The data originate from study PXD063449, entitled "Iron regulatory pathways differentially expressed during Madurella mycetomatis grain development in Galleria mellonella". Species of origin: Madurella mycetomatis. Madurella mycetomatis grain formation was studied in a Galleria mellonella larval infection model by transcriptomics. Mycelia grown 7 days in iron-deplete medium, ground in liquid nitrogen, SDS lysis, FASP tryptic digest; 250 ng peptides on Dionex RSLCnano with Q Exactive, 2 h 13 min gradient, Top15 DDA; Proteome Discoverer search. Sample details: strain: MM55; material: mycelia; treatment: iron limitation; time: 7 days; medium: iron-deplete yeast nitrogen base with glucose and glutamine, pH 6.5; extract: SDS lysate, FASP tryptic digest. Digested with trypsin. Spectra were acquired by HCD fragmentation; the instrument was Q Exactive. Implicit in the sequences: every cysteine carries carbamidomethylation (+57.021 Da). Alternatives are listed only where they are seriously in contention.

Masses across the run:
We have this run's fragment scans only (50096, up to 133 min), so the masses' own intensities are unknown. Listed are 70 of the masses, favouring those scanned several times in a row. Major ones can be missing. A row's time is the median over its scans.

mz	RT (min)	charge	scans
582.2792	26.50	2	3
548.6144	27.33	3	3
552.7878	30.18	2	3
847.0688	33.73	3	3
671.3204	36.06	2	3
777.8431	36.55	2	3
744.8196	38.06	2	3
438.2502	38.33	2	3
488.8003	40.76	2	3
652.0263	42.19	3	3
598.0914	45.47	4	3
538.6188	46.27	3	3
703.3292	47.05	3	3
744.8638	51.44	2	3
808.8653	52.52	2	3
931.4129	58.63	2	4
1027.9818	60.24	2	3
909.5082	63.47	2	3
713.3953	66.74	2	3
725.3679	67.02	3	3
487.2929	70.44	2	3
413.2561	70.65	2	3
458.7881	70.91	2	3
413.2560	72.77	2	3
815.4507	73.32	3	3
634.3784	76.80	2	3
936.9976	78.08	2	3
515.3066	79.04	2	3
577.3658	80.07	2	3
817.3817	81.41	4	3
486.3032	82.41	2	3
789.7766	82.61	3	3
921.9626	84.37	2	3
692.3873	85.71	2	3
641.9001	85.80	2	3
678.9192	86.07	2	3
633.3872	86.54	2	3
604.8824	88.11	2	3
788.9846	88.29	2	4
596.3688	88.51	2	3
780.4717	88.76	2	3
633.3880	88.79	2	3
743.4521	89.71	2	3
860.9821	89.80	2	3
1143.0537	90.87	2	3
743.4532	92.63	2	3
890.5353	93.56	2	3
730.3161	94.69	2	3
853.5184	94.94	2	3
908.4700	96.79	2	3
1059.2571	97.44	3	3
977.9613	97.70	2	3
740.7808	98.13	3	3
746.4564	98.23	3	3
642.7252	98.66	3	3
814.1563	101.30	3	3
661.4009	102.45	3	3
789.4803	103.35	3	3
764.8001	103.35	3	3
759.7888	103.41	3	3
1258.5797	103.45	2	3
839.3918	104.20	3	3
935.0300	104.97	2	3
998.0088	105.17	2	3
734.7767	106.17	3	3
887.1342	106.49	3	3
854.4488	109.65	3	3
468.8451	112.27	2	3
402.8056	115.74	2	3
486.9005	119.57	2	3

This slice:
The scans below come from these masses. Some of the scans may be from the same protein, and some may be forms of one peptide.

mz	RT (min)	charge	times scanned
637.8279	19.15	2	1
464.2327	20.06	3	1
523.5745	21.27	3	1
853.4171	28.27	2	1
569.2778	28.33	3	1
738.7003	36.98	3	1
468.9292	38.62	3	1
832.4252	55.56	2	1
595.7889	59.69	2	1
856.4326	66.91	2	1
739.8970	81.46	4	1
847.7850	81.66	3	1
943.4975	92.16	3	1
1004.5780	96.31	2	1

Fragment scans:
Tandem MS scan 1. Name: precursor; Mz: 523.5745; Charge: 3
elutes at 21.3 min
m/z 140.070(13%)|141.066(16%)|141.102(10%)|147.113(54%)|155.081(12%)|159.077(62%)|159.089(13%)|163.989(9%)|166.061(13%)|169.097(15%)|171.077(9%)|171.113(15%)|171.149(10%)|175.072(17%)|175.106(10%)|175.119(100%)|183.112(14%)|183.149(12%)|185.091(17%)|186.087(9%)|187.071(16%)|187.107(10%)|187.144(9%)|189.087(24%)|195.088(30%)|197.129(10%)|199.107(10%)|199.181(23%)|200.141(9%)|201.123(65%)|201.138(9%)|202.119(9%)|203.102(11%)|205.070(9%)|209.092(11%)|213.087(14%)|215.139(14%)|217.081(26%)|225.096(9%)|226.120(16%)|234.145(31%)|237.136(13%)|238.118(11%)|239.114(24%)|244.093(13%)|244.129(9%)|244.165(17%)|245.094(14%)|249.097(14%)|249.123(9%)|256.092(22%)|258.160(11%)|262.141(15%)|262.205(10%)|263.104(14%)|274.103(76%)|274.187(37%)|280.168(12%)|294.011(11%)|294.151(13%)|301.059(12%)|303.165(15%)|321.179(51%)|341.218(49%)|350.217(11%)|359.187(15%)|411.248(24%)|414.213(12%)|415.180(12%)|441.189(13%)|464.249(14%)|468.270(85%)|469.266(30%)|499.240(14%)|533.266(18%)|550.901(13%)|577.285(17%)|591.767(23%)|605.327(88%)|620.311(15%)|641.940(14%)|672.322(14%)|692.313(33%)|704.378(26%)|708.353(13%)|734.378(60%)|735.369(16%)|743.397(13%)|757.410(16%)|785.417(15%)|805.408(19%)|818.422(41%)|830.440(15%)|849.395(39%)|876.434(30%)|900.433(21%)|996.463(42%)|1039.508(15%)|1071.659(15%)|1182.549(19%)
Labelled peaks: {"141.066": "b2-H2O", "159.077": "b2", "175.119": "y1", "256.092": "b3-H2O", "274.103": "b3", "274.187": "y2", "303.165": "y5(2+)", "411.248": "y3", "415.180": "internal DIGE", "468.270": "y4", "591.767": "y10(2+)", "605.327": "y5", "734.378": "y6", "849.395": "y7", "996.463": "y8"}
Peptide candidates: {"TGDIGEFDEHGHVR": "secure"}
Protein: Long-chain-fatty-acid--CoA ligase 1 (MMYC01_200057, A0A150ASN1)

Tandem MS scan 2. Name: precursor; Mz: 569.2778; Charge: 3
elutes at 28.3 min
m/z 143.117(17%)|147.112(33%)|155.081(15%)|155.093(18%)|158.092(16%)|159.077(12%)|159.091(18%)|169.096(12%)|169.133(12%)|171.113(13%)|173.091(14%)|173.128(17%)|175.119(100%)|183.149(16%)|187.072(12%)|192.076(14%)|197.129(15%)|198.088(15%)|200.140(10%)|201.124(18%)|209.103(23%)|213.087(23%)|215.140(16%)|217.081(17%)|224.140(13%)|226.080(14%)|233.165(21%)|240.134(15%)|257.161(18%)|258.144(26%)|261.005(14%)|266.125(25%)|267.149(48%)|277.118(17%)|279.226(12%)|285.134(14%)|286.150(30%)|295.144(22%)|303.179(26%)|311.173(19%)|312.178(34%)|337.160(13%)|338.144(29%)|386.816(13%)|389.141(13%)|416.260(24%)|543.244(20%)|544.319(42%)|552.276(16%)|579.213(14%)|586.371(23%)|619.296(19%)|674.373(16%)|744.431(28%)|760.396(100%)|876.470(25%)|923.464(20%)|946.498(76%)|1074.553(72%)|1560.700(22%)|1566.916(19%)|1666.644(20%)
Labelled peaks: {"158.092": "y1-NH3", "175.119": "y1", "267.149": "a2", "286.150": "y2-NH3", "295.144": "b2", "303.179": "y2", "337.160": "internal AHQ", "338.144": "internal EAH", "416.260": "y3", "544.319": "y4", "760.396": "y6", "946.498": "y8", "1074.553": "y9"}
Peptide candidates: {"FFEAHQSVSEQLQR": "probable"}
Protein: Mitochondrial import inner membrane translocase subunit (MMYC01_201780, A0A175VY04)

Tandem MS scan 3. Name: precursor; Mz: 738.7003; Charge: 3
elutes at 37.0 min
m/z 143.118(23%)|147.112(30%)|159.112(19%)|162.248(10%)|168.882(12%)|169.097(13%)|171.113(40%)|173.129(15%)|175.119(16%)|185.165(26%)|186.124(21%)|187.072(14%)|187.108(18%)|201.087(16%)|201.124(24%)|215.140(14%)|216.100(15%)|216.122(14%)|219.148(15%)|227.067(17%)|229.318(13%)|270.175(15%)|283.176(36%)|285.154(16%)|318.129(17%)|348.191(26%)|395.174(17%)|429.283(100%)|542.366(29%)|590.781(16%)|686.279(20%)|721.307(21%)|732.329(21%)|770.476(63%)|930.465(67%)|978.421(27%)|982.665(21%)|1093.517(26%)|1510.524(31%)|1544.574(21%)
Labelled peaks: {"143.118": "a2", "147.112": "y1", "171.113": "b2", "283.176": "internal PGK", "285.154": "b3", "429.283": "y4", "542.366": "y5", "770.476": "y7"}
Peptide candidates: {"VANSGDSQGDGEDLVVELPGKK": "probable"}
Protein: Protein kti12 (MMYC01_206588, A0A175W0E2)

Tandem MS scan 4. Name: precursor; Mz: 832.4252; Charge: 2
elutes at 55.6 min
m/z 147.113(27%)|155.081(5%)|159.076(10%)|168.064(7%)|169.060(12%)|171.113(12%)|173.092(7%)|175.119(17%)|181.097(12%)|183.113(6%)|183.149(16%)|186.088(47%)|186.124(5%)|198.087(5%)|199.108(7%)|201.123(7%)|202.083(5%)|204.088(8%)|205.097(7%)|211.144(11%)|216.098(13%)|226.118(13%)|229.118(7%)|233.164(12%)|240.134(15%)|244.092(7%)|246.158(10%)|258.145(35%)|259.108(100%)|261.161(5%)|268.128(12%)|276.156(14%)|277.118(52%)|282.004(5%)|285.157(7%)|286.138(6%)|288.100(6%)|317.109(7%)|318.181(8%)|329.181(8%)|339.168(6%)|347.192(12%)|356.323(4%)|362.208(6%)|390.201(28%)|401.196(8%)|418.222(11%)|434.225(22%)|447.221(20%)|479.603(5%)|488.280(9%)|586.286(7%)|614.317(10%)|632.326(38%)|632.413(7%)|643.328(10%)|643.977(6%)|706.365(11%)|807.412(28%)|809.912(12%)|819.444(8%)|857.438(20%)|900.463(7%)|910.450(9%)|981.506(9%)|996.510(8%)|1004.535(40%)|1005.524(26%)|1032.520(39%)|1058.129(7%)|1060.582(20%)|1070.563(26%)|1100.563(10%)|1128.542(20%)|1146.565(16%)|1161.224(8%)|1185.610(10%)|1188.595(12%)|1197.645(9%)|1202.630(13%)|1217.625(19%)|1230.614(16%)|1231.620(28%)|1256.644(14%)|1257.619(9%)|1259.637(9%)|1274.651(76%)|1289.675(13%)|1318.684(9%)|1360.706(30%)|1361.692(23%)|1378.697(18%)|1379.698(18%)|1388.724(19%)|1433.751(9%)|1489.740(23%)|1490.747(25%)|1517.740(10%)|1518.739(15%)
Labelled peaks: {"147.113": "y1", "159.076": "internal SA", "171.113": "internal LG", "181.097": "internal PT-H2O", "199.108": "internal PT", "205.097": "internal GF", "226.118": "internal PQ", "233.164": "internal FL-CO", "258.145": "y2-H2O", "259.108": "b2-H2O", "261.161": "internal FL", "268.128": "internal PTS-H2O", "276.156": "y2", "277.118": "b2", "286.138": "internal PTS", "318.181": "internal FLG", "329.181": "y3-H2O", "347.192": "y3", "362.208": "a3", "390.201": "b3", "418.222": "internal GFGR", "434.225": "y4", "447.221": "b4", "614.317": "y6-H2O", "632.326": "y6", "807.412": "b7", "857.438": "y8", "996.510": "y9-NH3", "1004.535": "a9", "1032.520": "b9", "1070.563": "y10", "1202.630": "a11", "1217.625": "y11", "1230.614": "b11", "1256.644": "y12-H2O", "1257.619": "y12-NH3", "1274.651": "y12", "1489.740": "a14", "1490.747": "a14 isotope", "1517.740": "b14", "1518.739": "b14 isotope"}
Peptide candidates: {"[Acetyl]-SFLGFGRPQPTSAEK": "secure"}
Protein: Mitochondrial import inner membrane translocase subunit (MMYC01_201780, A0A175VY04)

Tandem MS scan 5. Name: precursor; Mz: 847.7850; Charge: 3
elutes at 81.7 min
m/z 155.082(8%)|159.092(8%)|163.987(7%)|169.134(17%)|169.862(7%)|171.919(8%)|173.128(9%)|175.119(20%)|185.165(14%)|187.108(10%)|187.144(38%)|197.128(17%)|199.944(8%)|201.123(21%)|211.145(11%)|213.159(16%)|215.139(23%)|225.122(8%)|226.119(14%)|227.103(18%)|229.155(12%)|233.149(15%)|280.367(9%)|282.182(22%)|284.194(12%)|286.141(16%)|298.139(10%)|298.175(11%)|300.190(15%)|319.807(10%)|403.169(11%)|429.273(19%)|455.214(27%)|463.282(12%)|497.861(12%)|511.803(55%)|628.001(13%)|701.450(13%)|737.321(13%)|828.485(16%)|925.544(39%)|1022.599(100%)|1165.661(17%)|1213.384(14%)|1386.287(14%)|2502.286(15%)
Labelled peaks: {"175.119": "y1", "185.165": "a2", "213.159": "b2", "282.182": "b3-H2O", "286.141": "internal STP", "298.175": "internal SLP", "300.190": "b3", "455.214": "internal PELD", "511.803": "y9(2+)", "828.485": "y7", "925.544": "y8", "1022.599": "y9"}
Peptide candidates: {"LVSLPELDYSVDSTPPQGEILIR": "probable"}
Protein: Long-chain-fatty-acid--CoA ligase 1 (MMYC01_200057, A0A150ASN1)

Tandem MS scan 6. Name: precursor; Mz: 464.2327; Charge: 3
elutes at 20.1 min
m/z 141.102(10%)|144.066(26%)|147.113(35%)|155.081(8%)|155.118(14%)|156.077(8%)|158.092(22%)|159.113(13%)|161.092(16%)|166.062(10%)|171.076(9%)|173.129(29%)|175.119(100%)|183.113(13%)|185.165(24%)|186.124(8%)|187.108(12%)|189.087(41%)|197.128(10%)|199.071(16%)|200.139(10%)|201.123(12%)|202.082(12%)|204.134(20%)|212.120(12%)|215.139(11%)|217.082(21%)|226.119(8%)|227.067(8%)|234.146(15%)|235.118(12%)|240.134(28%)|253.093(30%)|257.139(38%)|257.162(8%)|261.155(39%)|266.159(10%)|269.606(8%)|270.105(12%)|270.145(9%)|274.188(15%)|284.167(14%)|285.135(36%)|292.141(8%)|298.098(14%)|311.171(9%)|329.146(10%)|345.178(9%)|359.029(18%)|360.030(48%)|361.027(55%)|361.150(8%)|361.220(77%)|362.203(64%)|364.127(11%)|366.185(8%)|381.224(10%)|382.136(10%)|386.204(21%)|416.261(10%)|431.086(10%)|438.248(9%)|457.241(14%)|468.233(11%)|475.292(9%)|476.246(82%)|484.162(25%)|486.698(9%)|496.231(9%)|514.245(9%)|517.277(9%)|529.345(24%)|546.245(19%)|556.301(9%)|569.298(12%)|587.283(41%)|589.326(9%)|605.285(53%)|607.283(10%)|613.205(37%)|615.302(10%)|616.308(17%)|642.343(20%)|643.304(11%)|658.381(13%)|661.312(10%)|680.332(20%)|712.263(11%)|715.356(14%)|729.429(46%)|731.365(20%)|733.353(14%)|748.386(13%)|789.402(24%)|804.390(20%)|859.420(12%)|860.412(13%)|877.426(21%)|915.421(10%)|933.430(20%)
Labelled peaks: {"158.092": "y1-NH3", "175.119": "y1", "189.087": "a2", "199.071": "b2-H2O", "217.082": "b2", "257.162": "y2-NH3", "274.188": "y2", "329.146": "internal EAGA", "361.220": "y3", "386.204": "internal KEAG", "476.246": "y4", "569.298": "b5-H2O", "587.283": "y5-H2O", "605.285": "y5", "715.356": "b7", "733.353": "y7", "804.390": "y8", "915.421": "y9-H2O", "933.430": "y9"}
Peptide candidates: {"DTIKEAGAEDSVR": "secure"}
Protein: Peptide hydrolase (MMYC01_207169, A0A175VYK0)
Probable co-eluting peptide: HFGFGPHK (2+), giving y1 147.113, b2 285.135, y3 381.224, y4 438.248, b5 546.245, y7 789.402

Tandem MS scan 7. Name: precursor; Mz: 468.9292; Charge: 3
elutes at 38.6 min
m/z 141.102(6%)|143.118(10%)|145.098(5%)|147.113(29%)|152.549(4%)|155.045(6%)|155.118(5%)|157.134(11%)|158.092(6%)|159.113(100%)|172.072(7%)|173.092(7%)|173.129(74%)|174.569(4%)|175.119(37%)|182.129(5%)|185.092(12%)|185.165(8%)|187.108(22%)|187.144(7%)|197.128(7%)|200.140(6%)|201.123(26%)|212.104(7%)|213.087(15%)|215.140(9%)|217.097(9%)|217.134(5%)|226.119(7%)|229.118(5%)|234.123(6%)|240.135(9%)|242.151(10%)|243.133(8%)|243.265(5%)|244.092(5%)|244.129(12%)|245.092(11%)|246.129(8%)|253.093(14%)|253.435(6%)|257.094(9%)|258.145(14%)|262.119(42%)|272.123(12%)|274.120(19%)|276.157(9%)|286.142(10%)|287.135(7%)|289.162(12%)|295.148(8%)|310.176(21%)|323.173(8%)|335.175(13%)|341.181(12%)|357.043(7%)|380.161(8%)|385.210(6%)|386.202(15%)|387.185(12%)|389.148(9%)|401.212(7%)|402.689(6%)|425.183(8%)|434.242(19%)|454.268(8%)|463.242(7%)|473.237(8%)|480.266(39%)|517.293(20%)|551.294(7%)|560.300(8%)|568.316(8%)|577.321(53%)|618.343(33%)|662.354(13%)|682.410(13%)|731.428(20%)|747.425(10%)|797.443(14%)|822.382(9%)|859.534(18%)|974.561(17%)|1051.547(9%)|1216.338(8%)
Labelled peaks: {"147.113": "y1", "159.113": "a2", "187.108": "b2", "258.145": "y2-H2O", "276.157": "y2", "341.181": "internal PDK", "385.210": "b7-H2O(2+)", "386.202": "y3-H2O", "387.185": "y3-NH3", "454.268": "internal PDKL", "517.293": "y4", "618.343": "y5", "731.428": "y6", "859.534": "y7", "974.561": "y8"}
Peptide candidates: {"SVFPDKLTLQEK": "secure"}
Protein: Peptide hydrolase (MMYC01_207169, A0A175VYK0)

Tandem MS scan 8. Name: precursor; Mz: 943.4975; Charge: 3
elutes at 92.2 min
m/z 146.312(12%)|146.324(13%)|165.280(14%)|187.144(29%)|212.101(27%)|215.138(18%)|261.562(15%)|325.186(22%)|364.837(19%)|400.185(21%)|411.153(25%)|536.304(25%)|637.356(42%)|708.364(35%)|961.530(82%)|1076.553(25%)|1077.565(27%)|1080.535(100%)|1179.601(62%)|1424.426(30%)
Labelled peaks: {"187.144": "a2", "212.101": "internal PN", "215.138": "b2", "325.186": "internal PNL", "536.304": "y4", "637.356": "y5", "708.364": "b7", "961.530": "y8", "1076.553": "y9", "1077.565": "y9 isotope", "1080.535": "b11", "1179.601": "b12"}
Peptide candidates: {"TLEAGHVESVGVIVDFVDPNLTEFIK": "probable"}
Protein: Peptide hydrolase (MMYC01_207169, A0A175VYK0)

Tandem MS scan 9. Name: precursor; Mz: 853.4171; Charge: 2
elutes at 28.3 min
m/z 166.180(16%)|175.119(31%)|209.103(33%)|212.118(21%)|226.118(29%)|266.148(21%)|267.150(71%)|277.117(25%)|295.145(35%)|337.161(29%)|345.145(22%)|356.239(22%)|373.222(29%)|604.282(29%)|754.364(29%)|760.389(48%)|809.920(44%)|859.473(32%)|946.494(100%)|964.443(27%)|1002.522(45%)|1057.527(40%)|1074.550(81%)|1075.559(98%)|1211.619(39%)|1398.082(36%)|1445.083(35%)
Same neutral mass as scan 2, in a different charge state and at about the same time. Recurring here: scan 2's b2, y1, y6, y8 and y9.
Labelled peaks: {"175.119": "y1", "209.103": "internal AH", "267.150": "a2", "277.117": "internal FE", "295.145": "b2", "337.161": "internal AHQ", "760.389": "y6", "859.473": "y7", "946.494": "y8", "1057.527": "y9-NH3", "1074.550": "y9", "1075.559": "y9 isotope", "1211.619": "y10"}
Peptide candidates: {"FFEAHQSVSEQLQR": "secure"}
Protein: Mitochondrial import inner membrane translocase subunit (MMYC01_201780, A0A175VY04)

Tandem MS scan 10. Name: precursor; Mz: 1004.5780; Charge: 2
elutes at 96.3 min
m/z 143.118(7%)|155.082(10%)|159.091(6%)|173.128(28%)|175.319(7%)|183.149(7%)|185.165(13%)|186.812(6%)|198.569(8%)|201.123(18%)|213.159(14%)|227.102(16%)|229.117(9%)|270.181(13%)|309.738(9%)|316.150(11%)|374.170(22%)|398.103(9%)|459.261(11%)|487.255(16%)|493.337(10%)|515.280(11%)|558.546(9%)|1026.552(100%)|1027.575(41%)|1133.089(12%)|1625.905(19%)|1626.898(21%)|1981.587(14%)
Labelled peaks: {"185.165": "a2", "213.159": "b2", "270.181": "b3", "316.150": "internal VES", "374.170": "internal PEF", "487.255": "internal LPEF", "1026.552": "y9", "1625.905": "y14", "1626.898": "y14 isotope"}
Peptide candidates: {"VLGLPEFLLPPVESQLTR": "uncertain"}
Protein: histidine kinase (MMYC01_205426, A0A175W2M9), if the peptide is right

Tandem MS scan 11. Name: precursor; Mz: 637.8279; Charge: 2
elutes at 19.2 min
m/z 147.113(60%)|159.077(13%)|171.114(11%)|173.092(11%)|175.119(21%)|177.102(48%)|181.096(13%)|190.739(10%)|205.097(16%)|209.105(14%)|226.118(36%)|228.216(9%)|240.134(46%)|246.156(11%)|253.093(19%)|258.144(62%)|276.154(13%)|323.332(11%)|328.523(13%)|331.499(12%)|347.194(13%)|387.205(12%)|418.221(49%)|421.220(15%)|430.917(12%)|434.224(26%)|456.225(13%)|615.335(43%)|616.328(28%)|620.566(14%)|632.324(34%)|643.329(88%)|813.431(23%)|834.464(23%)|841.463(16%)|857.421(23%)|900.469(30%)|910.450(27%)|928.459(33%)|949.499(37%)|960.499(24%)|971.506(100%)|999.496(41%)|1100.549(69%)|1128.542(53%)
Relative to scan 4, this peptide measures about 389.19 Da lighter. Recurring here: scan 4's y1, y2, y3, y4, y6 and y8. Moved by the same mass: that scan's b7 to 418.221 (b4 here), b9 to 643.329 (b6 here), b14 to 1128.542 (b11 here).
Labelled peaks: {"147.113": "y1", "159.077": "internal SA", "177.102": "a2", "205.097": "b2", "226.118": "internal PQ", "258.144": "y2-H2O", "276.154": "y2", "347.194": "y3", "418.221": "b4", "421.220": "b8(2+)", "434.224": "y4", "456.225": "b9-NH3(2+)", "615.335": "a6", "632.324": "y6", "643.329": "b6", "857.421": "y8", "900.469": "a9", "910.450": "b9-H2O", "928.459": "b9", "971.506": "a10", "999.496": "b10", "1100.549": "a11", "1128.542": "b11"}
Peptide candidates: {"GFGRPQPTSAEK": "secure"}
Protein: Mitochondrial import inner membrane translocase subunit (MMYC01_201780, A0A175VY04)

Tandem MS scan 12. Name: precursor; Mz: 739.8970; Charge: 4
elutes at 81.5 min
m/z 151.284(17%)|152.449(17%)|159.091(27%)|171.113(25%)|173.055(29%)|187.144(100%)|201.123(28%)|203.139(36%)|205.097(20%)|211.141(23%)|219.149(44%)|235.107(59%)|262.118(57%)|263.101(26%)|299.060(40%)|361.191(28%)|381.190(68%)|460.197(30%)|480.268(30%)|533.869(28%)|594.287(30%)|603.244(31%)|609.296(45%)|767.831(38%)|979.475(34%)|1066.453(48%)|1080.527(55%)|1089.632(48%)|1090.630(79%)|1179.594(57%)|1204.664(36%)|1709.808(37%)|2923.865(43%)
Relative to scan 8, the neutral mass is about 128.09 Da heavier. Recurring here: scan 8's b11 and b12. Moved by the same mass: that scan's y8 to 1089.632 (y9 here).
Labelled peaks: {"187.144": "a2", "609.296": "b6", "1080.527": "b11", "1089.632": "y9", "1179.594": "b12"}
Peptide candidates: {"TLEAGHVESVGVIVDFVDPNLTEFIKK": "uncertain"}
Protein: Peptide hydrolase (MMYC01_207169, A0A175VYK0), if the peptide is right

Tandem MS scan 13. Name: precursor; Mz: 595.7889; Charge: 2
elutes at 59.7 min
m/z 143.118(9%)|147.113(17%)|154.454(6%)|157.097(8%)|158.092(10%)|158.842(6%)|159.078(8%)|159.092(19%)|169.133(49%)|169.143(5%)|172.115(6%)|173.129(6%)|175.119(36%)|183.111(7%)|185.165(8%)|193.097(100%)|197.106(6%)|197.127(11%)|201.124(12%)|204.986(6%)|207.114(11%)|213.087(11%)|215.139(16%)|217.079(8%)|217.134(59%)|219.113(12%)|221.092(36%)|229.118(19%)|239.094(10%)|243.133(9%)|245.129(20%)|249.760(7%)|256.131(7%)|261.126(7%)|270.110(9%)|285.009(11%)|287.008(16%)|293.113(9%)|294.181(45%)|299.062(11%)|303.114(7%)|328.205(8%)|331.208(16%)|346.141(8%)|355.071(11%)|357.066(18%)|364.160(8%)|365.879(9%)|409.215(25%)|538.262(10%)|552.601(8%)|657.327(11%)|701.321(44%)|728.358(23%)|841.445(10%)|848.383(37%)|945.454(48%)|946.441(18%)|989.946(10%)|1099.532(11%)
Labelled peaks: {"147.113": "y1", "193.097": "a2", "221.092": "b2", "294.181": "y2", "657.327": "y5", "728.358": "y6", "841.445": "y7"}
Peptide candidates: {"GYELAFTDFK": "probable"}
Protein: Peptide hydrolase (MMYC01_207169, A0A175VYK0)

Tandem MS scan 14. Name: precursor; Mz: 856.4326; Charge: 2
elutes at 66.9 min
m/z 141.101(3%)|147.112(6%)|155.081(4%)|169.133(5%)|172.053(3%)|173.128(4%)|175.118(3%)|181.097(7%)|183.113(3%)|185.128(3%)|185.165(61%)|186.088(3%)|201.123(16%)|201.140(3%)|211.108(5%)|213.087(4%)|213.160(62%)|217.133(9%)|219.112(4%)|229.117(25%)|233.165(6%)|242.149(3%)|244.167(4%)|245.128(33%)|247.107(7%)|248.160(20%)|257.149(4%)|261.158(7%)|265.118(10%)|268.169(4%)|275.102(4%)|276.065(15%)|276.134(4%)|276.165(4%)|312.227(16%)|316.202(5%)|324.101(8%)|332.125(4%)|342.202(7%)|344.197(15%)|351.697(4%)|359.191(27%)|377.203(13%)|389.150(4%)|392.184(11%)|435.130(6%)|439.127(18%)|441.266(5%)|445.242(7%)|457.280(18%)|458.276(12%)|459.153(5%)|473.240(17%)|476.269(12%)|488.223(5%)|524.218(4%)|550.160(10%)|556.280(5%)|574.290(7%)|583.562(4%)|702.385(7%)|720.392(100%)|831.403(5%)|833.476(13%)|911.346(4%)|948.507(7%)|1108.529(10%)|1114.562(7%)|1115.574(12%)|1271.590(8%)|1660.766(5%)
Labelled peaks: {"147.112": "y1", "185.165": "a2", "201.123": "internal VE-CO", "211.108": "internal VE-H2O", "213.160": "b2", "217.133": "internal PF-CO", "229.117": "internal VE", "245.128": "internal PF", "248.160": "y2", "276.065": "internal CD", "312.227": "b3", "324.101": "internal YC", "342.202": "internal IVE", "344.197": "internal PFV", "359.191": "y3-H2O", "377.203": "y3", "389.150": "internal CDI", "392.184": "internal VEY", "439.127": "internal YCD", "441.266": "b4", "457.280": "internal IPFV", "473.240": "internal DIPF", "476.269": "y4", "574.290": "internal PFVET", "702.385": "y6-H2O", "720.392": "y6", "833.476": "y7", "948.507": "y8", "1108.529": "y9", "1271.590": "y10"}
Peptide candidates: {"VIVEYCDIPFVETK": "secure"}
Protein: Peptide hydrolase (MMYC01_207169, A0A175VYK0)

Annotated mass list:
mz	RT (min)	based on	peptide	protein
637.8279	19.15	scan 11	GFGRPQPTSAEK	Mitochondrial import inner membrane translocase subunit (A0A175VY04)
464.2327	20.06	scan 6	DTIKEAGAEDSVR	Peptide hydrolase (A0A175VYK0)
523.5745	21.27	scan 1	TGDIGEFDEHGHVR	Long-chain-fatty-acid--CoA ligase 1 (A0A150ASN1)
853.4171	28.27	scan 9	FFEAHQSVSEQLQR	Mitochondrial import inner membrane translocase subunit (A0A175VY04)
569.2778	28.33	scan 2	FFEAHQSVSEQLQR	Mitochondrial import inner membrane translocase subunit (A0A175VY04)
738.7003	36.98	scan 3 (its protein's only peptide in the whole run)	VANSGDSQGDGEDLVVELPGKK	Protein kti12 (A0A175W0E2) (rests on one peptide)
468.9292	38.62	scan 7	SVFPDKLTLQEK	Peptide hydrolase (A0A175VYK0)
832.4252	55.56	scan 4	[Acetyl]-SFLGFGRPQPTSAEK	Mitochondrial import inner membrane translocase subunit (A0A175VY04)
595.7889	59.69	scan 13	GYELAFTDFK	Peptide hydrolase (A0A175VYK0)
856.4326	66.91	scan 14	VIVEYCDIPFVETK	Peptide hydrolase (A0A175VYK0)
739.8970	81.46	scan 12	TLEAGHVESVGVIVDFVDPNLTEFIKK (uncertain)	Peptide hydrolase (A0A175VYK0), if the peptide is right
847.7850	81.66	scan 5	LVSLPELDYSVDSTPPQGEILIR	Long-chain-fatty-acid--CoA ligase 1 (A0A150ASN1)
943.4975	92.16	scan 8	TLEAGHVESVGVIVDFVDPNLTEFIK	Peptide hydrolase (A0A175VYK0)
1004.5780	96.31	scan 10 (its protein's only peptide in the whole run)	VLGLPEFLLPPVESQLTR (uncertain)	histidine kinase (A0A175W2M9), if the peptide is right (rests on one peptide)

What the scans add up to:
- Scans 1 and 5: 2 peptides of Long-chain-fatty-acid--CoA ligase 1 (MMYC01_200057, A0A150ASN1). These scans cover residues 488-510 and 537-550 of its 694 residues.
- Scans 2, 4, 9 and 11: 3 peptides of Mitochondrial import inner membrane translocase subunit (MMYC01_201780, A0A175VY04). These scans cover residues 2-16 and 67-80 of its 91 residues.
- Scans 6, 7, 8, 13 and 14: 5 peptides of Peptide hydrolase (MMYC01_207169, A0A175VYK0). These scans cover residues 95-106, 152-164, 287-312, 314-327 and 386-395 of its 409 residues. Scan 12 may belong here too.